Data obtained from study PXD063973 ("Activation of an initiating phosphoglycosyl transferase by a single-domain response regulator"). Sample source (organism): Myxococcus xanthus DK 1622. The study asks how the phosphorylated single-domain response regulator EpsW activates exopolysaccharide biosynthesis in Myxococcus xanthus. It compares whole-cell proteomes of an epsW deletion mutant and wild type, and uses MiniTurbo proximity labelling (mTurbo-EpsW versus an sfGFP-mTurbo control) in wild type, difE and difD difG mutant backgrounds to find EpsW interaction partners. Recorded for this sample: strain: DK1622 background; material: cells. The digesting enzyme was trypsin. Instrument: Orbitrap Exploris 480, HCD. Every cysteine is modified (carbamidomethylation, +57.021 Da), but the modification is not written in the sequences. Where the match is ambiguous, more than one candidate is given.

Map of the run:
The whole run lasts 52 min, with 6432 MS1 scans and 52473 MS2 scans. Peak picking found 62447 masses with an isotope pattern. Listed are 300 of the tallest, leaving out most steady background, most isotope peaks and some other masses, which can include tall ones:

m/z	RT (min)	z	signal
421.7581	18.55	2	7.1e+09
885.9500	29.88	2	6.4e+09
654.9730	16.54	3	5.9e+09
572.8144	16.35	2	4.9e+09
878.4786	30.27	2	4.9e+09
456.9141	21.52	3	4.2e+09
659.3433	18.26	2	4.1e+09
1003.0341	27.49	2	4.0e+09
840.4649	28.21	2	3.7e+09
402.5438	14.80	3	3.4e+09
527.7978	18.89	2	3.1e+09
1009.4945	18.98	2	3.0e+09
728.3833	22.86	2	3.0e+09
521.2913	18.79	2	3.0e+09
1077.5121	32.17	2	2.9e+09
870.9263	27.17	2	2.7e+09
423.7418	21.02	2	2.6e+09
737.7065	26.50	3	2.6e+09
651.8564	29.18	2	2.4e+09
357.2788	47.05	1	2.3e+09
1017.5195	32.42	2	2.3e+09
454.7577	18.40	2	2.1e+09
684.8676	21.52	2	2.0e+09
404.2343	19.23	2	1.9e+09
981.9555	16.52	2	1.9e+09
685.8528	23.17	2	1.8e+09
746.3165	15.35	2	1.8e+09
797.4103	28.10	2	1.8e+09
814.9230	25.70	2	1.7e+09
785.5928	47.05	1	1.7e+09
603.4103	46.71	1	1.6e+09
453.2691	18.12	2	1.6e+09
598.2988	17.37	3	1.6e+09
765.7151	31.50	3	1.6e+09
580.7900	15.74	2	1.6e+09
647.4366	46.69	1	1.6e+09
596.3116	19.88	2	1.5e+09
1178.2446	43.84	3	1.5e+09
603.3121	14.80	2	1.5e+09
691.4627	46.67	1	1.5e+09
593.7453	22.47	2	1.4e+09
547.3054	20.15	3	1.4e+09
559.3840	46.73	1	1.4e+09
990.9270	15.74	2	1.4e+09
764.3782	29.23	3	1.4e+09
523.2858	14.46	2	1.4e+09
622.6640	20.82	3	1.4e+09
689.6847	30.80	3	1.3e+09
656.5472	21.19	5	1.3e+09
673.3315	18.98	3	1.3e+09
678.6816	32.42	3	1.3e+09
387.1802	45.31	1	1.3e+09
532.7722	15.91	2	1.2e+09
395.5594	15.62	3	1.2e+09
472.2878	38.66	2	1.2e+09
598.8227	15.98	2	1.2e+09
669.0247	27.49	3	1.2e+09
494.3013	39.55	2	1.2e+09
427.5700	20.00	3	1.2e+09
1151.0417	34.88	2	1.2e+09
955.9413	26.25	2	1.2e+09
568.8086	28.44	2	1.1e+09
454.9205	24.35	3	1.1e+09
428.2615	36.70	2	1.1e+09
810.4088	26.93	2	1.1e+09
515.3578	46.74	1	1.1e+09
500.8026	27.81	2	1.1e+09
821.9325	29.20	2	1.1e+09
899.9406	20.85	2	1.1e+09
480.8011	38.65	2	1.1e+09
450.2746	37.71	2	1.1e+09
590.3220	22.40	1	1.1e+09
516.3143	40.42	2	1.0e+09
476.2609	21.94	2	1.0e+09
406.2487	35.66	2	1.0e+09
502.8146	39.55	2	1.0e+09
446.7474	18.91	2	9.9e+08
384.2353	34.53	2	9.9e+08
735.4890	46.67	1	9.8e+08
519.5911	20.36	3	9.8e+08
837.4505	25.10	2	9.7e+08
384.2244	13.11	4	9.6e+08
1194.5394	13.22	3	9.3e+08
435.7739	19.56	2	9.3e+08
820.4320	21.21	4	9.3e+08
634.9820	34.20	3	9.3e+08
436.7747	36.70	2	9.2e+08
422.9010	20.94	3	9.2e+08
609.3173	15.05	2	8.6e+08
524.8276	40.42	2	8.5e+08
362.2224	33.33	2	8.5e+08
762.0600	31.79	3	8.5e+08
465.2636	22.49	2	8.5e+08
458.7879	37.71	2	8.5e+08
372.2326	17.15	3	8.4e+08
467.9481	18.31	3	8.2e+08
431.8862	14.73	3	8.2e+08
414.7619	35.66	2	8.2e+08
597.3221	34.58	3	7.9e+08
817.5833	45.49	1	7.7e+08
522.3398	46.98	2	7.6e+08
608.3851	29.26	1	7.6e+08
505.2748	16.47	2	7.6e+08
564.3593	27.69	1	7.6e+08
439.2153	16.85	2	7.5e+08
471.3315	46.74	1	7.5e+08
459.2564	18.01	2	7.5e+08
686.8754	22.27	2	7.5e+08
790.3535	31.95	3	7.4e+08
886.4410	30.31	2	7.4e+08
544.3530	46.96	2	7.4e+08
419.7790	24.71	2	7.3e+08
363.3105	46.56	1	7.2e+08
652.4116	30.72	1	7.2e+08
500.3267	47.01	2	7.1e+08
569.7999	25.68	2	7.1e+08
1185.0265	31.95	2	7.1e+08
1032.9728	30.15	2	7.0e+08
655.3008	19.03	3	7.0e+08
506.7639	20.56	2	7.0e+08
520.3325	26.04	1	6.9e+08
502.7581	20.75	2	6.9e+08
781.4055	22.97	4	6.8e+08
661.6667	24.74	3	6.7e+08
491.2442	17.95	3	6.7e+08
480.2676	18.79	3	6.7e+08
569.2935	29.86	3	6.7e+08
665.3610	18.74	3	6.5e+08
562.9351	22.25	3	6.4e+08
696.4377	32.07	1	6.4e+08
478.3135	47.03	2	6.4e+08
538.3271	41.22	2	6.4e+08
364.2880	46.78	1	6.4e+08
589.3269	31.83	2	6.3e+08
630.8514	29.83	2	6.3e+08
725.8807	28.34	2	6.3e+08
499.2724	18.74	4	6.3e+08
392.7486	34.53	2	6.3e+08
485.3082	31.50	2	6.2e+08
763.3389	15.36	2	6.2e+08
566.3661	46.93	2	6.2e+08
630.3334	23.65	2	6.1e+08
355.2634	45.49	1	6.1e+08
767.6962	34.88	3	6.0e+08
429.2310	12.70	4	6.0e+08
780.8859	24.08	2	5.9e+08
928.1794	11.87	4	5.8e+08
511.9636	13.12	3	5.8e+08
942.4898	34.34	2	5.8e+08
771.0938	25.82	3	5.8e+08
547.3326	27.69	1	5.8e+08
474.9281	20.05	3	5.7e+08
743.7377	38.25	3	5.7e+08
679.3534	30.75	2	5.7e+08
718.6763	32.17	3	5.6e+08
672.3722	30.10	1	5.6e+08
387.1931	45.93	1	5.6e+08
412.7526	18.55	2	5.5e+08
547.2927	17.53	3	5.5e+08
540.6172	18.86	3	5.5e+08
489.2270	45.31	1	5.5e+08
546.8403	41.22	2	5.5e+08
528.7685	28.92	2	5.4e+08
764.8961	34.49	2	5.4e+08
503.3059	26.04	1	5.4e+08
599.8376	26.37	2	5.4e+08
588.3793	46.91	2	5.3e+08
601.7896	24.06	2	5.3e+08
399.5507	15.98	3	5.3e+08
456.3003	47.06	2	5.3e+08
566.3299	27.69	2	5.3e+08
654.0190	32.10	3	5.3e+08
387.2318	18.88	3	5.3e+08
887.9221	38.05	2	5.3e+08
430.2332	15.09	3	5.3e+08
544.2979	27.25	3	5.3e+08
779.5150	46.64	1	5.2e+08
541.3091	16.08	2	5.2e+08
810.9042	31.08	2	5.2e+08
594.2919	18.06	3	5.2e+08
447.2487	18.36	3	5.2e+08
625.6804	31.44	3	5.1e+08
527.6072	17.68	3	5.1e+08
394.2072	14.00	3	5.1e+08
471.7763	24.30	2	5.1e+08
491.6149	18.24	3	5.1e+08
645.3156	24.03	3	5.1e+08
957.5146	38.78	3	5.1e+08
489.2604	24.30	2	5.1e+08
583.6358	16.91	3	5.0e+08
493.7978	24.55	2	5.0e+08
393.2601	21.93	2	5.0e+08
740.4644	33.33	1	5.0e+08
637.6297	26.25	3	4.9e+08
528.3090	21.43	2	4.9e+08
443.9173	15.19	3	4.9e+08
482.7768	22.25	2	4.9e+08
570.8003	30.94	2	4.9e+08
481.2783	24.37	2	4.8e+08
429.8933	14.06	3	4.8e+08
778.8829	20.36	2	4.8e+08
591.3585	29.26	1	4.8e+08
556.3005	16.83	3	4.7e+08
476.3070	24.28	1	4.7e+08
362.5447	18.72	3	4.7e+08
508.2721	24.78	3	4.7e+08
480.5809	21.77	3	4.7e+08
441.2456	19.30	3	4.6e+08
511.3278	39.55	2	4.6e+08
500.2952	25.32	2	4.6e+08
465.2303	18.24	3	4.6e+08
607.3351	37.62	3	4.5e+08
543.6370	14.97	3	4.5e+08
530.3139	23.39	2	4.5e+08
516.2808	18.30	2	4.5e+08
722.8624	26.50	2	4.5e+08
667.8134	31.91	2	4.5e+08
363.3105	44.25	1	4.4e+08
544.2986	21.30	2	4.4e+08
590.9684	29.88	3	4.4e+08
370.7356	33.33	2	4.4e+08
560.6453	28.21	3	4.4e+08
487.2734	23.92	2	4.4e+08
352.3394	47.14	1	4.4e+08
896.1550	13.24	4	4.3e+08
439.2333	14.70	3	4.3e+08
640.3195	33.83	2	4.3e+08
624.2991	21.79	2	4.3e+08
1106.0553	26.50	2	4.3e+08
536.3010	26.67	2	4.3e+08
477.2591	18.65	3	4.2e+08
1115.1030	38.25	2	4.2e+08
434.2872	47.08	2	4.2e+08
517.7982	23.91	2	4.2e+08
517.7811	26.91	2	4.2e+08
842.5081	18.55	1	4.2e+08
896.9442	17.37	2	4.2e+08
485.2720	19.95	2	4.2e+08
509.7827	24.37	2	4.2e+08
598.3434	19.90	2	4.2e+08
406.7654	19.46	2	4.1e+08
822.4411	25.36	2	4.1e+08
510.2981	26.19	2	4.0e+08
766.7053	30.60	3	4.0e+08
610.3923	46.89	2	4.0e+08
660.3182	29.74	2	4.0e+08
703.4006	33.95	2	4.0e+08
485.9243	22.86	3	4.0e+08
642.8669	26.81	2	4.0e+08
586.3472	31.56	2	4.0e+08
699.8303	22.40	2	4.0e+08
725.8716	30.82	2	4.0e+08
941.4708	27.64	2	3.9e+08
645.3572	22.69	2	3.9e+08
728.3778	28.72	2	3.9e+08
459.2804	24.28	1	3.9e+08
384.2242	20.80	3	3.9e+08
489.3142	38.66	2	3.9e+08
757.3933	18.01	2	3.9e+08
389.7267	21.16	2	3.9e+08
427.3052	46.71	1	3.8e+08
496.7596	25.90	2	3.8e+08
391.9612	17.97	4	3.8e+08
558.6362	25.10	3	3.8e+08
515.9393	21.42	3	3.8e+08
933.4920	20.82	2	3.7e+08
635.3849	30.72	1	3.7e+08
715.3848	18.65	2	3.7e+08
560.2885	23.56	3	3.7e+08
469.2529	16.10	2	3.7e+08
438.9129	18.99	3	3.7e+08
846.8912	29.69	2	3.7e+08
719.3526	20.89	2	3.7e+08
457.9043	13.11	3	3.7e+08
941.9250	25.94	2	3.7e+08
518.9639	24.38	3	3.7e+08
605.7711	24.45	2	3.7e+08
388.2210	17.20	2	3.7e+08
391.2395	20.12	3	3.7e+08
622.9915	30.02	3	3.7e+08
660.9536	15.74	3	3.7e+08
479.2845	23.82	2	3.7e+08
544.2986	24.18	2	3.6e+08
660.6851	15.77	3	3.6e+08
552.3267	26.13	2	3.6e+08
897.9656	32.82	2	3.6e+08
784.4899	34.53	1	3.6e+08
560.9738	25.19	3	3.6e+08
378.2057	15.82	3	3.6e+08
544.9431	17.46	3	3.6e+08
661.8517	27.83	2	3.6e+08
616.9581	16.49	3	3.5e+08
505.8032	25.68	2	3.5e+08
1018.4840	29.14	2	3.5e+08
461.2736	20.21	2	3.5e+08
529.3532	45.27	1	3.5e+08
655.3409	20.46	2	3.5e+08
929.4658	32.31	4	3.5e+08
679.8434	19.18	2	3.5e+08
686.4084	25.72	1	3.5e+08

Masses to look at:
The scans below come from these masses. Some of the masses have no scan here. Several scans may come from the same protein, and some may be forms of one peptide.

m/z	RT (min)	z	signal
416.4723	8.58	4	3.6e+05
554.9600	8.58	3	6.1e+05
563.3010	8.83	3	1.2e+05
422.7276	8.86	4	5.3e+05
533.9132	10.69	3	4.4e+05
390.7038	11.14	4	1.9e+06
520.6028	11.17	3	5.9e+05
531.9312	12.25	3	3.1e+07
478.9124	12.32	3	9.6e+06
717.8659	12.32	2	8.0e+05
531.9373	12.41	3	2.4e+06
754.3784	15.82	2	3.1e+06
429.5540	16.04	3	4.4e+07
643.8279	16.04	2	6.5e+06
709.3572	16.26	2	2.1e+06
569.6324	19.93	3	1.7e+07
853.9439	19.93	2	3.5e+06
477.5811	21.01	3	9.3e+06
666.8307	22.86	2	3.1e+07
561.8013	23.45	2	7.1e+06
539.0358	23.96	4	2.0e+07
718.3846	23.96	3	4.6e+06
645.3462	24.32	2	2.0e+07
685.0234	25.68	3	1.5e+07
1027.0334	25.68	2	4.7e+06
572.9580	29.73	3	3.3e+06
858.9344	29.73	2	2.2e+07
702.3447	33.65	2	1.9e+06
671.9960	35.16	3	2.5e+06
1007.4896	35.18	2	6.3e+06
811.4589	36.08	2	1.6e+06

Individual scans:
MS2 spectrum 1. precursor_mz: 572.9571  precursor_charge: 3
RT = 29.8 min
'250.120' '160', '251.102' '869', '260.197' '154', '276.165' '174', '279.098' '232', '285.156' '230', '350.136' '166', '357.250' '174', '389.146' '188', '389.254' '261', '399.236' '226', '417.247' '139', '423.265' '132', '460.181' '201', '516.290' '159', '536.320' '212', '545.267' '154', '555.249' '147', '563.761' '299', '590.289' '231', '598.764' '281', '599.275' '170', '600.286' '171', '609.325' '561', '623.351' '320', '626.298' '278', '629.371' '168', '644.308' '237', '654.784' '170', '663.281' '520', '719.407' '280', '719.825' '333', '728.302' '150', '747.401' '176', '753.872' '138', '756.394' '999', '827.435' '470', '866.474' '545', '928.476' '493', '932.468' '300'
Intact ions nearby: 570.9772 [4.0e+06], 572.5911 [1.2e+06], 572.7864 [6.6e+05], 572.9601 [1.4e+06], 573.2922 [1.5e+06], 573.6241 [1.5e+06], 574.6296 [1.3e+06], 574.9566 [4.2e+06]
Marked peaks: y2 +LK (260.197), y3 +Y (423.265), y5 +GE (609.325), y6 +F (756.394), y7 +A (827.435), y8 +T (928.476), b3 +LGN (285.156), b6 +YAA (590.289), b7-17 (644.308), internal-GEY (350.136)
Sequences that fit:
#1 LGNYAAAQTAFGEYLK (99%)

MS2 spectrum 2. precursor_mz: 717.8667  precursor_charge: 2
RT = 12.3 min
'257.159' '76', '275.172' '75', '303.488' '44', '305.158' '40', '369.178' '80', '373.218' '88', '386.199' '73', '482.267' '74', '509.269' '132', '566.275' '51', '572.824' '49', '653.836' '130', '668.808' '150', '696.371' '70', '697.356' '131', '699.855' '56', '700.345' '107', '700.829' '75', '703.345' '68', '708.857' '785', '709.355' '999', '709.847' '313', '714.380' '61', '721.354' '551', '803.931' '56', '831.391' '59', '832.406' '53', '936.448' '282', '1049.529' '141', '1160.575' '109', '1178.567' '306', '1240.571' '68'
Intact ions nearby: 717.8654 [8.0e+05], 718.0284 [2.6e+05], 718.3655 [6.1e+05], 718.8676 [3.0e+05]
Marked peaks: y2 +QK (275.172), y4 +SF (509.269), y6 +PD (721.354), y8 +SQ (936.448), y9 +L (1049.529), y10 +E (1178.567), y11^2 +K (653.836), b2 +QK (257.159), b3 +E (386.199), b6 +LSQ (714.380), b10 (1160.575), y6-18 (703.345), y7-18 (831.391), b3-17 (369.178), b4-17 (482.267), b6-18 (696.371), b6-17 (697.356), precursor-18^2 (708.857), precursor-17^2 (709.355)
Sequences that fit:
#1 QKELSQPDSFQK (99%)

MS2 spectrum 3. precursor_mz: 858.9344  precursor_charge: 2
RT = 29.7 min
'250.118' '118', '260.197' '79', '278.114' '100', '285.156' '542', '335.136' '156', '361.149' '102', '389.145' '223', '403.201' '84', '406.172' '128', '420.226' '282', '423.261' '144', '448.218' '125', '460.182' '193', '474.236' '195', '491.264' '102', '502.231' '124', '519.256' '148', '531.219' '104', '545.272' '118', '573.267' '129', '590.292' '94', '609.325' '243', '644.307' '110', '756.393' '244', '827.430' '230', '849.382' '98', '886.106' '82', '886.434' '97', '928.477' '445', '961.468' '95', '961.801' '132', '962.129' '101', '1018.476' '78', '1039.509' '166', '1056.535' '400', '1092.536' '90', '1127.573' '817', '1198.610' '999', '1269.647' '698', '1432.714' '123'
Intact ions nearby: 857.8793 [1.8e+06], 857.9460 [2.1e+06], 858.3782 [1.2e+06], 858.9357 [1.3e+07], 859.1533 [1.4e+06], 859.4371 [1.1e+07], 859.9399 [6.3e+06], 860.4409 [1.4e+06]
Same neutral mass as scan 1, at another charge and at about the same time. Recurring here: that scan's b3, b6, y2, y3, y5, y6, y7 and y8.
Marked peaks: y2 +LK (260.197), y3 +Y (423.261), y5 +GE (609.325), y6 +F (756.393), y7 +A (827.430), y8 +T (928.477), y9 +Q (1056.535), y10 +A (1127.573), y11 +A (1198.610), y12 +A (1269.647), y13 +Y (1432.714), b3 +LGN (285.156), b4 +Y (448.218), b5 +A (519.256), b6 +A (590.292), b10 (961.468), y9-17 (1039.509), b5-17 (502.231), b6-17 (573.267), b7-17 (644.307), a4 (420.226), a5 (491.264), internal-NY-28 (250.118), internal-NY (278.114), internal-GNY (335.136), internal-GNYA (406.172)
Sequences that fit:
#1 LGNYAAAQTAFGEYLK (99%)

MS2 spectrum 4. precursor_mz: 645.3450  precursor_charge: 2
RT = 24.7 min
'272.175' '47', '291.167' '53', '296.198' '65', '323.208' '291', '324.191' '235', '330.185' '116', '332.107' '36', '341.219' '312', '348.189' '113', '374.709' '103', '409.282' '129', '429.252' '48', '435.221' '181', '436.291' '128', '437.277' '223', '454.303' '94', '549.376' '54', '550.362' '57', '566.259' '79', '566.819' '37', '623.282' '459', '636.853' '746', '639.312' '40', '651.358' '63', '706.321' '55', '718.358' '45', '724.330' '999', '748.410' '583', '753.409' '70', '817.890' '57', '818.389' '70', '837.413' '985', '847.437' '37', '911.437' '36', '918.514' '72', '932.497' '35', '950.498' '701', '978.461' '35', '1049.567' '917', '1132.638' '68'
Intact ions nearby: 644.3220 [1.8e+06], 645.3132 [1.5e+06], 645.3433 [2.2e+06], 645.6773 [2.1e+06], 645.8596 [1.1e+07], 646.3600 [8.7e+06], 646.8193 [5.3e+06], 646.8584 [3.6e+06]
Marked peaks: y3 +SGK (291.167), y4 +G (348.189), y5 +S (435.221), b3 +(-17.03)-QIV (324.191), b4 +I (437.277), b5 +I (550.362), a3 (296.198), a4 (409.282)
Sequences that fit:
#1 (-17.03)-QIVIITGM(+15.99)SGSGK (90%)
Probably co-isolated: VMVVVSDTGQGIPPEHLR (3+, m/z 645.34): b3 (330.185), b4 (429.252), y5 (651.358), y6 (748.410), y8 (918.514)

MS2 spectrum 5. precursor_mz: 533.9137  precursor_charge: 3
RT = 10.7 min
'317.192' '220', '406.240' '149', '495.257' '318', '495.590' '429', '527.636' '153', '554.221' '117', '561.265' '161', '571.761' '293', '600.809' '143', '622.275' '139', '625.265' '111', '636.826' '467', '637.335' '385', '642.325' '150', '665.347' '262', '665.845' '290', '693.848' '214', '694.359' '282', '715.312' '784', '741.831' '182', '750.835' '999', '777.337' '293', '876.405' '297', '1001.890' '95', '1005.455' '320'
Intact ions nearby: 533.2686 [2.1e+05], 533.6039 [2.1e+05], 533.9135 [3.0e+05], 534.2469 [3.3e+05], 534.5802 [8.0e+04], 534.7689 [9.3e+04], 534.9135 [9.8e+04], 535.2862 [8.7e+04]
Marked peaks: y3 +AAR (317.192), y5 +ED (561.265), y7 +SE (777.337), y8 +V (876.405), y9 +E (1005.455), y10^2 +H (571.761), y11^2 +T (622.275), y13^2 +DA (715.312), y14^2 +A (750.835), y14-18^2 (741.831)
Sequences that fit:
#1 VADATHEVSEEDAAR (99%)

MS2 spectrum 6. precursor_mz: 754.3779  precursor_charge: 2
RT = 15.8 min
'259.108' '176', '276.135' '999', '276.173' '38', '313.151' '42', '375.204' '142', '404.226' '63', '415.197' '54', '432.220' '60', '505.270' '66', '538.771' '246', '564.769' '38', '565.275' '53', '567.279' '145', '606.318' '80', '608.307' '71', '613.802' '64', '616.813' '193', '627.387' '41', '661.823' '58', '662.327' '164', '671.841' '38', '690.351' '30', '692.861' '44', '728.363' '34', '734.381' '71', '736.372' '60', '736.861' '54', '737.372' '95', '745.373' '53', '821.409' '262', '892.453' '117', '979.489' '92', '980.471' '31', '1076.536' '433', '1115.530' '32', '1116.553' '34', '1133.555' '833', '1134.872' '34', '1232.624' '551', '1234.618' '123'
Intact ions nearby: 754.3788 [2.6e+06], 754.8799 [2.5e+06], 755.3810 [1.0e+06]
Marked peaks: y3 +TQR (404.226), y4 +T (505.270), y5 +T (606.318), y6 +Q (734.381), y7 +S (821.409), y8 +A (892.453), y9 +S (979.489), y10 +P (1076.536), y10^2 (538.771), y11 +G (1133.555), y11^2 (567.279), y12 +V (1232.624), y12^2 (616.813), b2 +FQ (276.135), b3 +V (375.204), b4 +G (432.220), y11-18 (1115.530), y12-17^2 (608.307), y13-18^2 (671.841), b2-17 (259.108), b4-17 (415.197), precursor-18^2 (745.373), internal-GPSA (313.151)
Sequences that fit:
#1 FQVGPSASQTTTQR (99%)

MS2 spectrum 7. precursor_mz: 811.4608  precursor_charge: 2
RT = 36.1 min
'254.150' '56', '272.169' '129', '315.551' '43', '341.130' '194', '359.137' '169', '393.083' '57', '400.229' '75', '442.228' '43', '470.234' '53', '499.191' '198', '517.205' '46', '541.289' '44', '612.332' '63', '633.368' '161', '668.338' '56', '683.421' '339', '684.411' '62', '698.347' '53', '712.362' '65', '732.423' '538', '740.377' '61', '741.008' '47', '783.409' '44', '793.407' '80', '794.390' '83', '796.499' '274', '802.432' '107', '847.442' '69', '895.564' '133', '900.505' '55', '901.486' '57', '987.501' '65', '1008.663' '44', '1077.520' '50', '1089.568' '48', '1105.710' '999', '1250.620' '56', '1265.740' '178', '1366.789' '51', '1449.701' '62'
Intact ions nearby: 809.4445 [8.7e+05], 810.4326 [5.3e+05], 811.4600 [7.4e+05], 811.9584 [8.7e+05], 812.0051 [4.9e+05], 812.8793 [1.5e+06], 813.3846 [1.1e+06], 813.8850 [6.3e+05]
Marked peaks: y2 +PR (272.169), y3 +Q (400.229), y6 +GLL (683.421), y7 +L (796.499), y8 +V (895.564), y9 +I (1008.663), y10 +P (1105.710), y11 +C (1265.740), y11^2 (633.368), y12 +T (1366.789), y13^2 +P (732.423), b5 (517.205), b5-18 (499.191), internal-PTC-18 (341.130), internal-PTC (359.137), internal-PTCPIV (668.338)
Sequences that fit:
#1 GTPTCPIVLGLLQPR (99%)

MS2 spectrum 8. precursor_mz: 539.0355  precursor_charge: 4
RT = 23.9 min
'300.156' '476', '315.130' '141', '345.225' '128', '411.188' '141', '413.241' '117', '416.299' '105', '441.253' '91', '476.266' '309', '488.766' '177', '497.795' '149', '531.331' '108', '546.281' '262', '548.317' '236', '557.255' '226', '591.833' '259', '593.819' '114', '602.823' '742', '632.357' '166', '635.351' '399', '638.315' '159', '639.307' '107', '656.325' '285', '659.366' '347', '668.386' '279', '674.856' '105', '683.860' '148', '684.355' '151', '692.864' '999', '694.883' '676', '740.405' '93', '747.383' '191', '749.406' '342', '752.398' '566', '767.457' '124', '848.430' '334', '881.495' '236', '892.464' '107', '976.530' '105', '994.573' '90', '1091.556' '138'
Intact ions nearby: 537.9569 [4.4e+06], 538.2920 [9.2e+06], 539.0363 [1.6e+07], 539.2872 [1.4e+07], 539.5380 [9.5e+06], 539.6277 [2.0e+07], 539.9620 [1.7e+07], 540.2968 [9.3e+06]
Marked peaks: y3 +LKR (416.299), y4 +D (531.331), y5 +H (668.386), y6 +V (767.457), y7 +N (881.495), y7^2 (441.253), y8 +L (994.573), y8^2 (497.795), y9^2 +T (548.317), y10^2 +S (591.833), y11^2 +S (635.351), y12^2 +D (692.864), y13^2 +I (749.406), b5 (557.255), b6 +V (656.325), y12-18^2 (683.860), y12-17^2 (684.355), y13-18^2 (740.405), b4-18 (411.188), b6-18 (638.315), b6-17 (639.307), internal-ADQ (315.130)
Sequences that fit:
#1 ELADQVIDSSTLNVHDLKR (99%)
Probably co-isolated: LDAILDKTDGVMVAR (3+, m/z 539.63): b3 (300.156), y3 (345.225), b4 (413.241), y4 (476.266), y6 (632.357), y7 (747.383), y8 (848.430), y9 (976.530), y10 (1091.556)

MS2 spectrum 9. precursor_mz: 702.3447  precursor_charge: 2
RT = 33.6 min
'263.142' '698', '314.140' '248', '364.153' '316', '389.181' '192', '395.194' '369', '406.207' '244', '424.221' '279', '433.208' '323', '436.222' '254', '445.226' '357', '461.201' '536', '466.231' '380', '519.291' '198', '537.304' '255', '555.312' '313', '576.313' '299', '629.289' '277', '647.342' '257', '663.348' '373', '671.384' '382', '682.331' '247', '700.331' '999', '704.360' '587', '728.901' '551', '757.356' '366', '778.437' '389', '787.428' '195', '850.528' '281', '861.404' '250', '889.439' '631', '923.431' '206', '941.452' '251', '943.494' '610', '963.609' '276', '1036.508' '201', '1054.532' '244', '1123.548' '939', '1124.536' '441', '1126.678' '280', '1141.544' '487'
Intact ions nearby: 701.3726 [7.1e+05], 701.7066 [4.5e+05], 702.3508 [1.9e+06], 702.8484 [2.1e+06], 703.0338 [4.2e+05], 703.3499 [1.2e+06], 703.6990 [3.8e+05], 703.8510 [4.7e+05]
Marked peaks: y2 +IM (263.142), y6 (647.342), y7 +G (704.360), y10 +PAA (943.494), b4 (461.201), b6 +PA (629.289), b7 +A (700.331), b8 +G (757.356), b10 +PS (941.452), b11 +L (1054.532), b12 +S (1141.544), b7-18 (682.331), b10-18 (923.431), b11-18 (1036.508), b12-18 (1123.548), a4 (433.208), internal-PEPA (395.194), internal-PEPAA (466.231)
Sequences that fit:
#1 FSPEPAAGPSLSIM (99%)

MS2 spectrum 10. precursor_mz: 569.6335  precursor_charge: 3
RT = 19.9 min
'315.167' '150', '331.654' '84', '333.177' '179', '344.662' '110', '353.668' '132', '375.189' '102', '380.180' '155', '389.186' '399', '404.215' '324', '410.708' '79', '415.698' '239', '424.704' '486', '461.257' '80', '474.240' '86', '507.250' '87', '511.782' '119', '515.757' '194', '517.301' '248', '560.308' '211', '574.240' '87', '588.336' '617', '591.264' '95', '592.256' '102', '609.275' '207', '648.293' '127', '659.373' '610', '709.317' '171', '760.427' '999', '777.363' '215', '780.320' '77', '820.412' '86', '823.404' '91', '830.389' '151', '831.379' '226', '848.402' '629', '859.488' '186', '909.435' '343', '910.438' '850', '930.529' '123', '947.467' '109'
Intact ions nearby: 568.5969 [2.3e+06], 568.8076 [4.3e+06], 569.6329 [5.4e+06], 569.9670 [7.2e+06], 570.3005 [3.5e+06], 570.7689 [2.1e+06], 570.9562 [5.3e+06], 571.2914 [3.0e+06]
Marked peaks: y3 +EGK (333.177), y4 +A (404.215), y5 +L (517.301), y6 +A (588.336), y7 +A (659.373), y8 +T (760.427), y9 +V (859.488), y10 +A (930.529), b6 (609.275), b7^2 +P (353.668), b8 +A (777.363), b8^2 (389.186), b9 +A (848.402), b9^2 (424.704), b10 +V (947.467), b10^2 (474.240), y3-18 (315.167), b6-18 (591.264), b7-18^2 (344.662), b8-18^2 (380.180), b9-18 (830.389), b9-17 (831.379), b9-18^2 (415.698), b11-18^2 (515.757), a9 (820.412)
Sequences that fit:
#1 QQHGGTPAAVTAALAEGK (99%)

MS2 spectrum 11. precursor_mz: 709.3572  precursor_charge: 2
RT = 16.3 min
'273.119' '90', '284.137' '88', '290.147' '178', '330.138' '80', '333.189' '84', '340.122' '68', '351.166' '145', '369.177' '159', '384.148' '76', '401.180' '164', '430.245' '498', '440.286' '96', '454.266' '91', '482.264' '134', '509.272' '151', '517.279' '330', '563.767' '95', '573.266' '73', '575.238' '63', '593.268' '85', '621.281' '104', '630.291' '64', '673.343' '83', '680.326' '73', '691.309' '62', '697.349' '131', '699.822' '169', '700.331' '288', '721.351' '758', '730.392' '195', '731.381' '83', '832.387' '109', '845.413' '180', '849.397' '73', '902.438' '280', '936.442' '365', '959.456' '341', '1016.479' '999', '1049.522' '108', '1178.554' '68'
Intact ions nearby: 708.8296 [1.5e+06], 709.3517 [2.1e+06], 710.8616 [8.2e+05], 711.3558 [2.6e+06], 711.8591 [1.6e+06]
Relative to scan 2, this peptide measures about 17.02 Da lighter. The peaks in common include scan 2's y4, y6, y8, y9 and y10. Shifted by that mass: that scan's b3 to 369.177, b6 to 697.349.
Marked peaks: y4 (509.272), y6 +PD (721.351), y7 +Q (849.397), y8 +S (936.442), y9 +L (1049.522), y10 +E (1178.554), b3 +(-17.03)-QKE (369.177), b4 +L (482.264), b6 +SQ (697.349), y7-17 (832.387), b3-18 (351.166), b6-17 (680.326), b10-17^2 (563.767), a4 (454.266)
Sequences that fit:
#1 (-17.03)-QKELSQPDSFQK (90%)

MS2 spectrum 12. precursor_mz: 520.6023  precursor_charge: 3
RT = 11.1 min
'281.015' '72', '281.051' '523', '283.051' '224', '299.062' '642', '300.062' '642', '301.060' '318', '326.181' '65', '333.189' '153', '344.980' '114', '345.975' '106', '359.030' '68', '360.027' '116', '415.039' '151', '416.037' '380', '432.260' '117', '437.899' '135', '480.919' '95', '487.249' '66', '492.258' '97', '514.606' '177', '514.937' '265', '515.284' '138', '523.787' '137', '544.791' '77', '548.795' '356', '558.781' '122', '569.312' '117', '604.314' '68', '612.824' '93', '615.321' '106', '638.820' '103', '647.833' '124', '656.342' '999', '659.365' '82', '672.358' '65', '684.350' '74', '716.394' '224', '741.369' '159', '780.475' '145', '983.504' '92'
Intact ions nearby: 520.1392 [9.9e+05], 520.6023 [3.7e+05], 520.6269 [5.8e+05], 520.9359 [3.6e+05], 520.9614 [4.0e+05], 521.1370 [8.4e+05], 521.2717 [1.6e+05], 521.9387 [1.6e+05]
Marked peaks: y3 +TGR (333.189), y4 +V (432.260), y5 +H (569.312), y6 +D (684.350), y7 +G (741.369), y9 +NK (983.504), y9^2 (492.258), y10^2 +I (548.795), y11^2 +Q (612.824), y12^2 +S (656.342), y12^3 (437.899), y11-17^2 (604.314), y12-17^2 (647.833), b9-18^2 (487.249), precursor-18^3 (514.606), precursor-17^3 (514.937)
Sequences that fit:
#1 TFSQINKGDHVTGR (99%)

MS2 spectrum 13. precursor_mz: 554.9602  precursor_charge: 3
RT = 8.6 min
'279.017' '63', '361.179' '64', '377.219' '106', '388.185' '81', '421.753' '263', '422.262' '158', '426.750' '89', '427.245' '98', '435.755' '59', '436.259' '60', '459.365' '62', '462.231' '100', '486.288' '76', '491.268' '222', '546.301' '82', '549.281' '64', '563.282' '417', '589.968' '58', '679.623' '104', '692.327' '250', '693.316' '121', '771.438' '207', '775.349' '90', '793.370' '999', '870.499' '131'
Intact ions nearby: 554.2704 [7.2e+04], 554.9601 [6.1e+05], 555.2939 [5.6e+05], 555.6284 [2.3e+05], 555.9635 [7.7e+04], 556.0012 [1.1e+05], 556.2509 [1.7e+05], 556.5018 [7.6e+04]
Marked peaks: y3 +EGR (361.179), y4 +T (462.231), y5 +T (563.282), y6 +E (692.327), y7 +T (793.370), b7 (771.438), b8 +V (870.499), b8^2 (435.755), b9^2 +T (486.288), y7-18 (775.349), y7-18^2 (388.185), b7-18^2 (377.219), b8-18^2 (426.750), b8-17^2 (427.245), precursor-17^3 (549.281), b8^2 13C (436.259)
Sequences that fit:
#1 KKLEGNTVTETTEGR (90%)

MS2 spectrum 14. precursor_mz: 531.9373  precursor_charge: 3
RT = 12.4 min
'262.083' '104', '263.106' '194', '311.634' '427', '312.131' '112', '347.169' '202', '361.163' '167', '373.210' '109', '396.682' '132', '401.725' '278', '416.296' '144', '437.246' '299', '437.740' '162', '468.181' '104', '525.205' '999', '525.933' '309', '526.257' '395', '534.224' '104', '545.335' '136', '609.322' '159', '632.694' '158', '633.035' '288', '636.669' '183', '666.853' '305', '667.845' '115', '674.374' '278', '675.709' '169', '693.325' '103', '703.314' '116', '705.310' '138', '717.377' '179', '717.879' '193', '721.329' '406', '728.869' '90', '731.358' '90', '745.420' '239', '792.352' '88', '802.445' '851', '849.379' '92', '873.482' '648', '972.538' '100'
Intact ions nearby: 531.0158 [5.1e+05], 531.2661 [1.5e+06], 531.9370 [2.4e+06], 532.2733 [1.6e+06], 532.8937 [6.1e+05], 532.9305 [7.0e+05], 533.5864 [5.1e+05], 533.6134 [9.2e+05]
Marked peaks: y3 +LRK (416.296), y4 +E (545.335), y5 +E (674.374), y6 +A (745.420), y6^2 (373.210), y7 +G (802.445), y7^2 (401.725), y8 +A (873.482), y8^2 (437.246), y9 +V (972.538), y14^2 (728.869), b4 (468.181), b5 +G (525.205), b5^2 (263.106), b6^2 +P (311.634), b7 +V (721.329), b7^2 (361.163), b8 +A (792.352), b8^2 (396.682), b9 +G (849.379), b7-18 (703.314), a7 (693.325), precursor-18^3 (525.933), precursor-17^3 (526.257)
Sequences that fit:
#1 HSNEGPVAGAEELRK (99%)

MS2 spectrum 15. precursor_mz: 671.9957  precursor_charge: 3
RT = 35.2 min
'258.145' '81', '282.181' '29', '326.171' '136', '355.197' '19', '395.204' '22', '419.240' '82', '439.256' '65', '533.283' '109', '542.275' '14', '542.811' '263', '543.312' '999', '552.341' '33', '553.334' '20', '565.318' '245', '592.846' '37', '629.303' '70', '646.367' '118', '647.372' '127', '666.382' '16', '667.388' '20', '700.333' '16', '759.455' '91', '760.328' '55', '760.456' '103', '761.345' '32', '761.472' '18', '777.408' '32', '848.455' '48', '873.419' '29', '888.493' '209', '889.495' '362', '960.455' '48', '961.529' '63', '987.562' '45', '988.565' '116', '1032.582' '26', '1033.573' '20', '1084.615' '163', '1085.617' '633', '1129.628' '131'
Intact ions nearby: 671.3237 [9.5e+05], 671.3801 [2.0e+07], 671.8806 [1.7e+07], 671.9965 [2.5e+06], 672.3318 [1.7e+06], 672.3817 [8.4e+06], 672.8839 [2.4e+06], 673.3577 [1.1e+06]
Against scan 9, the neutral mass is about 610.29 Da heavier. Recurring here: scan 9's b6 and b7. Shifted by that mass: that scan's y2 to 873.419 (y7 here).
Marked peaks: y3 +GYR (395.204), y4 +F (542.275), y7 +IMS (873.419), y8 +S (960.455), y15^2 (777.408), b6 (629.303), b7 +A (700.333)
Sequences that fit:
#1 FSPEPAAGPSLSIMSFGYR (90%)
Probably co-isolated: TGVPVEILNPFR (2+, m/z 671.38): b3 (258.145), b4 (355.197), y3 (419.240), y4 (533.283), y5 (646.367), y6 (759.455), y7 (888.493), y8 (987.562), y9 (1084.615)

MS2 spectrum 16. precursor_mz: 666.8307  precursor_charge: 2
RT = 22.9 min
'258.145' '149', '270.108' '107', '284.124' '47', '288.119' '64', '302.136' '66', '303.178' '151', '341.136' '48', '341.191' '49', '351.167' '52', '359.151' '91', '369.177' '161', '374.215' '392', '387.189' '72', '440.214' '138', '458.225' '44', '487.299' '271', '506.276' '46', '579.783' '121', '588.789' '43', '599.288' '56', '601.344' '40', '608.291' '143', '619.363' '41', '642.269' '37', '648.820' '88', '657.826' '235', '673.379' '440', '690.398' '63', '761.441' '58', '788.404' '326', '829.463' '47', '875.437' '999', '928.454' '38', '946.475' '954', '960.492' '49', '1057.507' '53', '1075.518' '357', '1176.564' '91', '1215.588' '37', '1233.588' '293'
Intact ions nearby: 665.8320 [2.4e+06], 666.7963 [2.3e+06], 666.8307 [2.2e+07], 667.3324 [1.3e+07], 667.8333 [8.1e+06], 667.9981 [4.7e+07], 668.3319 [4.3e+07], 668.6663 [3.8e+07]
Marked peaks: y2 +QR (303.178), y3 +A (374.215), y4 +L (487.299), y5 +W (673.379), y6 +D (788.404), y7 +S (875.437), y8 +A (946.475), y9 +E (1075.518), y10 +T (1176.564), y10^2 (588.789), y11 +G (1233.588), b3 +VGT (258.145), b4 +E (387.189), b5 +A (458.225), y9-18 (1057.507), y10-18^2 (579.783), y11-18^2 (608.291), b4-18 (369.177), b5-18 (440.214), b7-18 (642.269), precursor-18^2 (657.826), internal-GTE-18 (270.108), internal-TEA-18 (284.124), internal-GTE (288.119), internal-TEA (302.136)
Sequences that fit:
#1 VGTEASDWLAQR (99%)

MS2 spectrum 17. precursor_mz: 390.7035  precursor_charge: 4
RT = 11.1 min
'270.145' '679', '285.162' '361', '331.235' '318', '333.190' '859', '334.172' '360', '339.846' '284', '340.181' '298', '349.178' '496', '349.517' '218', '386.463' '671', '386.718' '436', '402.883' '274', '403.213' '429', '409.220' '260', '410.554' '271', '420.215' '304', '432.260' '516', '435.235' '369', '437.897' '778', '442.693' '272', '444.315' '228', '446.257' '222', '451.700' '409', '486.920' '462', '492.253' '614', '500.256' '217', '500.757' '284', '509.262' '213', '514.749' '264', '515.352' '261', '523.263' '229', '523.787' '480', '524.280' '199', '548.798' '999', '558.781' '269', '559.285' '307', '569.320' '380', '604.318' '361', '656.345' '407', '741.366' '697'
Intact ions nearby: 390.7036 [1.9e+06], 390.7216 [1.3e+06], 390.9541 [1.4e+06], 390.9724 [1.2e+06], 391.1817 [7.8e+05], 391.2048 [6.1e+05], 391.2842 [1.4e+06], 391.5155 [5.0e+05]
Same neutral mass as scan 12, at another charge and at about the same time. Recurring here: that scan's y3, y4, y5, y7, y9^2, y10^2, y12^2 and y12^3.
Marked peaks: y3 +TGR (333.190), y4 +V (432.260), y5 +H (569.320), y5^2 (285.162), y7 +GD (741.366), y8^2 +K (435.235), y9^2 +N (492.253), y10^2 +I (548.798), y12^2 +SQ (656.345), y12^3 (437.897), y13^3 +F (486.920), y11-17^2 (604.318), b5-18 (559.285)
Sequences that fit:
#1 TFSQINKGDHVTGR (99%)

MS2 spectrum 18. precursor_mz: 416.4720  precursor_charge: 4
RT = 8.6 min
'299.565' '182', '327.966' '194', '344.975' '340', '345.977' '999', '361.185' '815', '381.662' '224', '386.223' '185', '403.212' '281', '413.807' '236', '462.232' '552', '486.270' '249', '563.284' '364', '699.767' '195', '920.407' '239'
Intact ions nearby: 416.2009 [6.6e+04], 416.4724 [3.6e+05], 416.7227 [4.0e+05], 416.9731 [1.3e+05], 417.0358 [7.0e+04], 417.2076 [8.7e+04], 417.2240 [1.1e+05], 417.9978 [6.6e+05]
The same neutral mass as scan 13, in a different charge state and at about the same time. Shared peaks include that scan's y3, y4 and y5.
Marked peaks: y3 +EGR (361.185), y4 +T (462.232), y5 +T (563.284), b7^2 (386.223)
Sequences that fit:
#1 KKLEGNTVTETTEGR (90%)

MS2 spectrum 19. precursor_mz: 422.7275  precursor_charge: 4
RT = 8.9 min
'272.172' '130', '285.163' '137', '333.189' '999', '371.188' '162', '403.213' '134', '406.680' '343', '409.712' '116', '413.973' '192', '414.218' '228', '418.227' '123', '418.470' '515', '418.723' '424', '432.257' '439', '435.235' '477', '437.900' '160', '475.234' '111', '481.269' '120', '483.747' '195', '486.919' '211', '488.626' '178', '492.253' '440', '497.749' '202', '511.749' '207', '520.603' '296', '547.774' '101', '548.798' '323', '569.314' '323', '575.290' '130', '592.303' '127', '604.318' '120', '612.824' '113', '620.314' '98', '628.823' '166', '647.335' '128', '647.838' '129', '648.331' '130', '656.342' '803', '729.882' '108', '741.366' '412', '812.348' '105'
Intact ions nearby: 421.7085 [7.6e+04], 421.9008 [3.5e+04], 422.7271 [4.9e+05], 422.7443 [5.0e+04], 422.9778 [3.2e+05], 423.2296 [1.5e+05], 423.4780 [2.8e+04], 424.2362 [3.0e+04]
Compared with scan 12, the neutral mass is about 128.10 Da heavier. The peaks in common include that scan's y4, y5, y7, y9^2, y10^2, y11^2, y12^2 and y12^3.
Marked peaks: y3 +TGR (333.189), y4 +V (432.257), y5 +H (569.314), y5^2 (285.163), y7 +GD (741.366), y7^2 (371.188), y8^2 +K (435.235), y9^2 +N (492.253), y10^2 +I (548.798), y11^2 +Q (612.824), y12^2 +S (656.342), y12^3 (437.900), y13^2 +F (729.882), y13^3 (486.919), y14^3 +T (520.603), b5 (592.303), b11^2 (628.823), y9-17^2 (483.747), y11-17^2 (604.318), y12-18^2 (647.335), y12-17^2 (647.838), b5-17 (575.290), b11-17^2 (620.314), precursor-18^4 (418.227), precursor-17^4 (418.470), precursor-17^4 13C (418.723)
Sequences that fit:
#1 KTFSQINKGDHVTGR (99%)

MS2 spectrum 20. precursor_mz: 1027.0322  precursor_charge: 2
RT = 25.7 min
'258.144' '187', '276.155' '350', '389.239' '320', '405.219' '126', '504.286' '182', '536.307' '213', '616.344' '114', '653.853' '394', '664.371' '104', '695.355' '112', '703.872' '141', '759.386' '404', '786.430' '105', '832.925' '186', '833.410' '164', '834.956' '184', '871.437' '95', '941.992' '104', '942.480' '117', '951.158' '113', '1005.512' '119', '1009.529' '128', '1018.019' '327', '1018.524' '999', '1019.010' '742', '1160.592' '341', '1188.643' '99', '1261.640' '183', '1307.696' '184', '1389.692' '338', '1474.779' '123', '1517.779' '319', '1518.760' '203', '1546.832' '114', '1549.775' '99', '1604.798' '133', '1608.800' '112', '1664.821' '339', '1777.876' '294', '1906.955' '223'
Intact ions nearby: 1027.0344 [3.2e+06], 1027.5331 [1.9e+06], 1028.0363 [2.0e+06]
Marked peaks: y2 +EK (276.155), y3 +L (389.239), y4 +F (536.307), y5 +Q (664.371), y12 (1549.775), y15^2 +AYV (941.992), b4 (405.219), b5 +V (504.286), b10 (1160.592), b11 +T (1261.640), b12 +Q (1389.692), b12^2 (695.355), b13 +Q (1517.779), b13^2 (759.386), b14 +F (1664.821), b14^2 (832.925), b16 +LE (1906.955), y2-18 (258.144), precursor-18^2 (1018.019), precursor-17^2 (1018.524)
Sequences that fit:
#1 VAAYVLEREETQQFLEK (99%)

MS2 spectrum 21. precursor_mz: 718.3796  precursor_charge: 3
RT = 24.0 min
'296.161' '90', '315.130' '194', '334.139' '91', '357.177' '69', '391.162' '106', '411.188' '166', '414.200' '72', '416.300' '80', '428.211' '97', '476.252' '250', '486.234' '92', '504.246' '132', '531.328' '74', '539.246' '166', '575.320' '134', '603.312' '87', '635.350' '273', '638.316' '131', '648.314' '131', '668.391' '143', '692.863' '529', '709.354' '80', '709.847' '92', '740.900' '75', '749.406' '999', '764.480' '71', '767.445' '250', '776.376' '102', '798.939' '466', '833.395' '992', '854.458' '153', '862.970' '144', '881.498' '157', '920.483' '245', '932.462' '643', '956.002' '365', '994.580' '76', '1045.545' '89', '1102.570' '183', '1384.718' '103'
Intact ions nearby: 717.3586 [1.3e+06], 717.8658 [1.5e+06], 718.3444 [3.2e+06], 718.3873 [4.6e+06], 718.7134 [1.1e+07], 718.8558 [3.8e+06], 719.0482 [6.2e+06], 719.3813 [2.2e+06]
Same neutral mass as scan 8, at another charge and at about the same time. Shared peaks include that scan's y3, y4, y5, y7, y8, y11^2, y12^2 and y13^2.
Marked peaks: y3 +LKR (416.300), y4 +D (531.328), y5 +H (668.391), y7 +NV (881.498), y8 +L (994.580), y11^2 +SST (635.350), y12 +D (1384.718), y12^2 (692.863), y13^2 +I (749.406), y14^2 +V (798.939), y15^2 +Q (862.970), y16^2 +D (920.483), y17^2 +A (956.002), y13-17^2 (740.900), y15-17^2 (854.458), b3-18 (296.161), b4-18 (411.188), b5-18 (539.246), b6-18 (638.316), internal-ADQ (315.130), internal-ADQV (414.200), internal-LADQ (428.211)
Sequences that fit:
#1 ELADQVIDSSTLNVHDLKR (99%)

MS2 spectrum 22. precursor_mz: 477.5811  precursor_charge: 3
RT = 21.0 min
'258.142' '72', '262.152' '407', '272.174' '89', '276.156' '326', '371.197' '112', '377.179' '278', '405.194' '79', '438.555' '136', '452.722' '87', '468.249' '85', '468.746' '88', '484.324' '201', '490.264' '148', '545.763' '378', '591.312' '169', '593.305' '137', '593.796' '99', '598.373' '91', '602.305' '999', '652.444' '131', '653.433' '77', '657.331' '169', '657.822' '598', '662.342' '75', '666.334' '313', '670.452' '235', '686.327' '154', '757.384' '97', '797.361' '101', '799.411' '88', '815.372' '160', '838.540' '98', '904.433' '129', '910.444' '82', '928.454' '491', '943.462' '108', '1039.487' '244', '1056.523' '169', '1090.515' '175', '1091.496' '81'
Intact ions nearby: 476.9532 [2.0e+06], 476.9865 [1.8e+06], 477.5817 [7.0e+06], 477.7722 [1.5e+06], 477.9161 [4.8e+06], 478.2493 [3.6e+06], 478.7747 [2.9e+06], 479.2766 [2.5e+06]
Marked peaks: y2 +KE (276.156), y3 +E (405.194), y7 (904.433), y7^2 (452.722), y8 +W (1090.515), y8^2 (545.763), y9^2 +L (602.305), y10^2 +Q (666.334), y2-18 (258.142), y9-18^2 (593.305), y9-17^2 (593.796), y10-18^2 (657.331), y10-17^2 (657.822)
Sequences that fit:
#1 VQLWDRDIEKE (99%)

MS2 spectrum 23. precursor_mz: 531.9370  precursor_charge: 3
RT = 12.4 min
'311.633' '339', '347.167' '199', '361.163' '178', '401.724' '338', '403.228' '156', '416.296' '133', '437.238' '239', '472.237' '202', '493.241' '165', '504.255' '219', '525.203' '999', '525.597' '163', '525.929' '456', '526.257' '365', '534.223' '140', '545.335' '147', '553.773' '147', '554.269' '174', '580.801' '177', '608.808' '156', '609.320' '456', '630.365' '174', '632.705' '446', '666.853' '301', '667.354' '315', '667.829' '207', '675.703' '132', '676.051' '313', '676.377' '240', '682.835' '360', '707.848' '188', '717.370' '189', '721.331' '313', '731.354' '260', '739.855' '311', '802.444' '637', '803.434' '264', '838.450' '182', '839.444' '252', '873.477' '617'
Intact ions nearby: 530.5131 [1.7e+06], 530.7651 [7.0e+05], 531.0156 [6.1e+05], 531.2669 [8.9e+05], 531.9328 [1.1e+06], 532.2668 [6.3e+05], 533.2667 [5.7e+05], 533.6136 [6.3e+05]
The same precursor as scan 14 and at about the same time. The peaks in common include that scan's b7, b7^2, y3, y4, y7, y7^2, y8 and y8^2.
Marked peaks: y3 +LRK (416.296), y4 +E (545.335), y7 +GAE (802.444), y7^2 (401.724), y8 +A (873.477), y8^2 (437.238), b5 (525.203), b6^2 +P (311.633), b7 +V (721.331), b7^2 (361.163), precursor-18^3 (525.929), precursor-17^3 (526.257)
Sequences that fit:
#1 HSNEGPVAGAEELRK (90%)

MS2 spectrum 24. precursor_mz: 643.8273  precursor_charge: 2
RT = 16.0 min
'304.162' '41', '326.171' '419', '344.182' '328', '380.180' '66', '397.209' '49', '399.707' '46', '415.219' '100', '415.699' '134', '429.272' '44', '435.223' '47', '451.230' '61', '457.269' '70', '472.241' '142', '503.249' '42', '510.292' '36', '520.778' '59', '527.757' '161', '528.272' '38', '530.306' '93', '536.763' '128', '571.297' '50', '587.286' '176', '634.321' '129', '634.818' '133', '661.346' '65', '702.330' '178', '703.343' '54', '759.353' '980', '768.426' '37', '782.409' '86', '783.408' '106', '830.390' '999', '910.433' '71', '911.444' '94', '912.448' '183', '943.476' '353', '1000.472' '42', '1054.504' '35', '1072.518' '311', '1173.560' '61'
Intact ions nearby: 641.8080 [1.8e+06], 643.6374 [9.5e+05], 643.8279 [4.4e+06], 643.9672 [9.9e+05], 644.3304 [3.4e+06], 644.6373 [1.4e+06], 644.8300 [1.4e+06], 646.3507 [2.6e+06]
Marked peaks: y2 +ER (304.162), y3 +F (451.230), y6 +GGH (702.330), y7 +G (759.353), y7^2 (380.180), y8 +A (830.390), y8^2 (415.699), y9 +L (943.476), y9^2 (472.241), y10 +E (1072.518), y10^2 (536.763), y11 +T (1173.560), y11^2 (587.286), b3 +LTE (344.182), b4 +L (457.269), y10-18 (1054.504), y10-18^2 (527.757), b3-18 (326.171), b5-18 (510.292), a4 (429.272), precursor-18^2 (634.818), internal-TELA (415.219)
Sequences that fit:
#1 LTELAGGGHFER (99%)

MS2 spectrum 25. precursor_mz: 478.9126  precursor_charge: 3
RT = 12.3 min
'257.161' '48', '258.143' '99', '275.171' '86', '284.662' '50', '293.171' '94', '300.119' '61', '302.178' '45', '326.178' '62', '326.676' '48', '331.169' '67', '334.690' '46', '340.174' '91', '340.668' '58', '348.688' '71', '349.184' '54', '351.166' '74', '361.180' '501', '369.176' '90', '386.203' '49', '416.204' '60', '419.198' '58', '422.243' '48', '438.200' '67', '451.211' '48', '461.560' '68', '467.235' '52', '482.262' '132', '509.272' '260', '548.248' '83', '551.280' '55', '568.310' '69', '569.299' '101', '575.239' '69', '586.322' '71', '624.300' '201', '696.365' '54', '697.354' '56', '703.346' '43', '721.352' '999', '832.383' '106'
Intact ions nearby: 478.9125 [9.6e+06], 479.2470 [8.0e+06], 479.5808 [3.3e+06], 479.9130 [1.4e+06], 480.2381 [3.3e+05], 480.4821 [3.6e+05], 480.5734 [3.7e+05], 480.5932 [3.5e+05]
Same neutral mass as scan 2, at another charge and at about the same time. Recurring here: that scan's b2, b3, y2, y4 and y6.
Marked peaks: y2 +QK (275.171), y3 +F (422.243), y4 +S (509.272), y5 +D (624.300), y6 +P (721.352), y6^2 (361.180), b2 +QK (257.161), b3 +E (386.203), b5 +LS (586.322), y2-17 (258.143), y6-18 (703.346), y7-17 (832.383), y7-18^2 (416.204), b3-17 (369.176), b4-17 (482.262), b5-18 (568.310), b5-17 (569.299), b5-18^2 (284.662), b6-18 (696.365), b6-17 (697.354), b6-18^2 (348.688), b6-17^2 (349.184), internal-PDS (300.119)
Sequences that fit:
#1 QKELSQPDSFQK (99%)

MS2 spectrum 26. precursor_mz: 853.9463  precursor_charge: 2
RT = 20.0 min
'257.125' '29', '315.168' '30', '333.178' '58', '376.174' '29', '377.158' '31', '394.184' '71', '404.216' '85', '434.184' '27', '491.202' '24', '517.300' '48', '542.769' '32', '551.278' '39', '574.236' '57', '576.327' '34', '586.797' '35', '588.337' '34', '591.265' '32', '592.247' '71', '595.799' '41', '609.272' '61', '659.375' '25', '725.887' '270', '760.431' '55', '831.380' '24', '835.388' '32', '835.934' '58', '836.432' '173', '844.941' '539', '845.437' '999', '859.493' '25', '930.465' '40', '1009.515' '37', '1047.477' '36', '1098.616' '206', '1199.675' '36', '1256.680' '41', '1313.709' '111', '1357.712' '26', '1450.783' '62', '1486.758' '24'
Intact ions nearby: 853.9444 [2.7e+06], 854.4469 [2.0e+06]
Same neutral mass as scan 10, at another charge and at about the same time. Recurring here: scan 10's b6, y3, y4, y5, y6, y7, y8 and y9.
Marked peaks: y3 +EGK (333.178), y4 +A (404.216), y5 +L (517.300), y6 +A (588.337), y7 +A (659.375), y8 +T (760.431), y9 +V (859.493), y12 +PAA (1098.616), y13 +T (1199.675), y14 +G (1256.680), y15 +G (1313.709), y16 +H (1450.783), y16^2 (725.887), b2 +QQ (257.125), b3 +H (394.184), b6 +GGT (609.272), b13^2 (595.799), y3-18 (315.168), b3-18 (376.174), b3-17 (377.158), b4-17 (434.184), b5-17 (491.202), b6-18 (591.265), b6-17 (592.247), b9-17 (831.380), b12-18^2 (551.278), b13-18^2 (586.797), precursor-18^2 (844.941), precursor-17^2 (845.437)
Sequences that fit:
#1 QQHGGTPAAVTAALAEGK (99%)

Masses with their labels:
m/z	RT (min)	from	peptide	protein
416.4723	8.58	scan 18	KKLEGNTVTETTEGR	Uncharacterized protein (Q1DAI4)
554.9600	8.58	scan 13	KKLEGNTVTETTEGR	Uncharacterized protein (Q1DAI4)
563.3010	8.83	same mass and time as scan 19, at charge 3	KTFSQINKGDHVTGR	Uncharacterized protein (Q1DAI4)
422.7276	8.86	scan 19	KTFSQINKGDHVTGR	Uncharacterized protein (Q1DAI4)
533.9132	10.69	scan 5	VADATHEVSEEDAAR	recX
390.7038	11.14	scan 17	TFSQINKGDHVTGR	Uncharacterized protein (Q1DAI4)
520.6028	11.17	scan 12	TFSQINKGDHVTGR	Uncharacterized protein (Q1DAI4)
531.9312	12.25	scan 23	HSNEGPVAGAEELRK	Uncharacterized protein (Q1DAI4)
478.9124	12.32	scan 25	QKELSQPDSFQK	Uncharacterized protein (Q1D5X4)
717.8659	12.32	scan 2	QKELSQPDSFQK	Uncharacterized protein (Q1D5X4)
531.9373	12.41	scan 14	HSNEGPVAGAEELRK	Uncharacterized protein (Q1DAI4)
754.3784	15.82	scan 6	FQVGPSASQTTTQR	Uncharacterized protein (Q1DAI4)
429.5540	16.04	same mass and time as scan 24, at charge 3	LTELAGGGHFER	MXAN_6564
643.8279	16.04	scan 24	LTELAGGGHFER	MXAN_6564
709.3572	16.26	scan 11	(-17.03)-QKELSQPDSFQK	Uncharacterized protein (Q1D5X4)
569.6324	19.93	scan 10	QQHGGTPAAVTAALAEGK	Uncharacterized protein (Q1D5X4)
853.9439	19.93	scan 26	QQHGGTPAAVTAALAEGK	Uncharacterized protein (Q1D5X4)
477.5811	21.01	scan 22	VQLWDRDIEKE	MXAN_6564
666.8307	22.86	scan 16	VGTEASDWLAQR	Uncharacterized protein (Q1D5X4)
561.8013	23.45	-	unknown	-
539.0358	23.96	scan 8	ELADQVIDSSTLNVHDLKR	MXAN_6564
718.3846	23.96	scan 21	ELADQVIDSSTLNVHDLKR	MXAN_6564
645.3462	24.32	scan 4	(-17.03)-QIVIITGM(+15.99)SGSGK	MXAN_6564
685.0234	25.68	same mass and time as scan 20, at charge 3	VAAYVLEREETQQFLEK	MXAN_6564
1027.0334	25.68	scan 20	VAAYVLEREETQQFLEK	MXAN_6564
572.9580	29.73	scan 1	LGNYAAAQTAFGEYLK	Uncharacterized protein (Q1D5X4)
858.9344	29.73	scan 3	LGNYAAAQTAFGEYLK	Uncharacterized protein (Q1D5X4)
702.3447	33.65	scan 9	FSPEPAAGPSLSIM	MXAN_6564
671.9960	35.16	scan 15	FSPEPAAGPSLSIMSFGYR	MXAN_6564
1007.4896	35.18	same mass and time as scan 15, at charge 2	FSPEPAAGPSLSIMSFGYR	MXAN_6564
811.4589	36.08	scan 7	GTPTCPIVLGLLQPR	DUF6484 domain-containing protein (Q1DCR2)

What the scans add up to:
- Scans 1, 2, 3, 10, 11, 16, 25 and 26: 4 peptides of Uncharacterized protein (MXAN_3767, Q1D5X4). These scans cover residues 12-35, 116-133 and 138-153 of its 267 residues.
- Scans 4, 8, 9, 15, 20, 21, 22 and 24: 7 peptides of Nucleotide-binding protein MXAN_6564 (MXAN_6564, Q1CY37). These scans cover residues 7-19, 45-56, 133-151, 157-175, 210-226 and 277-287 of its 287 residues.
- Scans 6, 12, 13, 14, 17, 18, 19 and 23: 5 peptides of Uncharacterized protein (MXAN_2112, Q1DAI4). These scans cover residues 230-244, 527-540, 551-565 and 685-699 of its 1124 residues.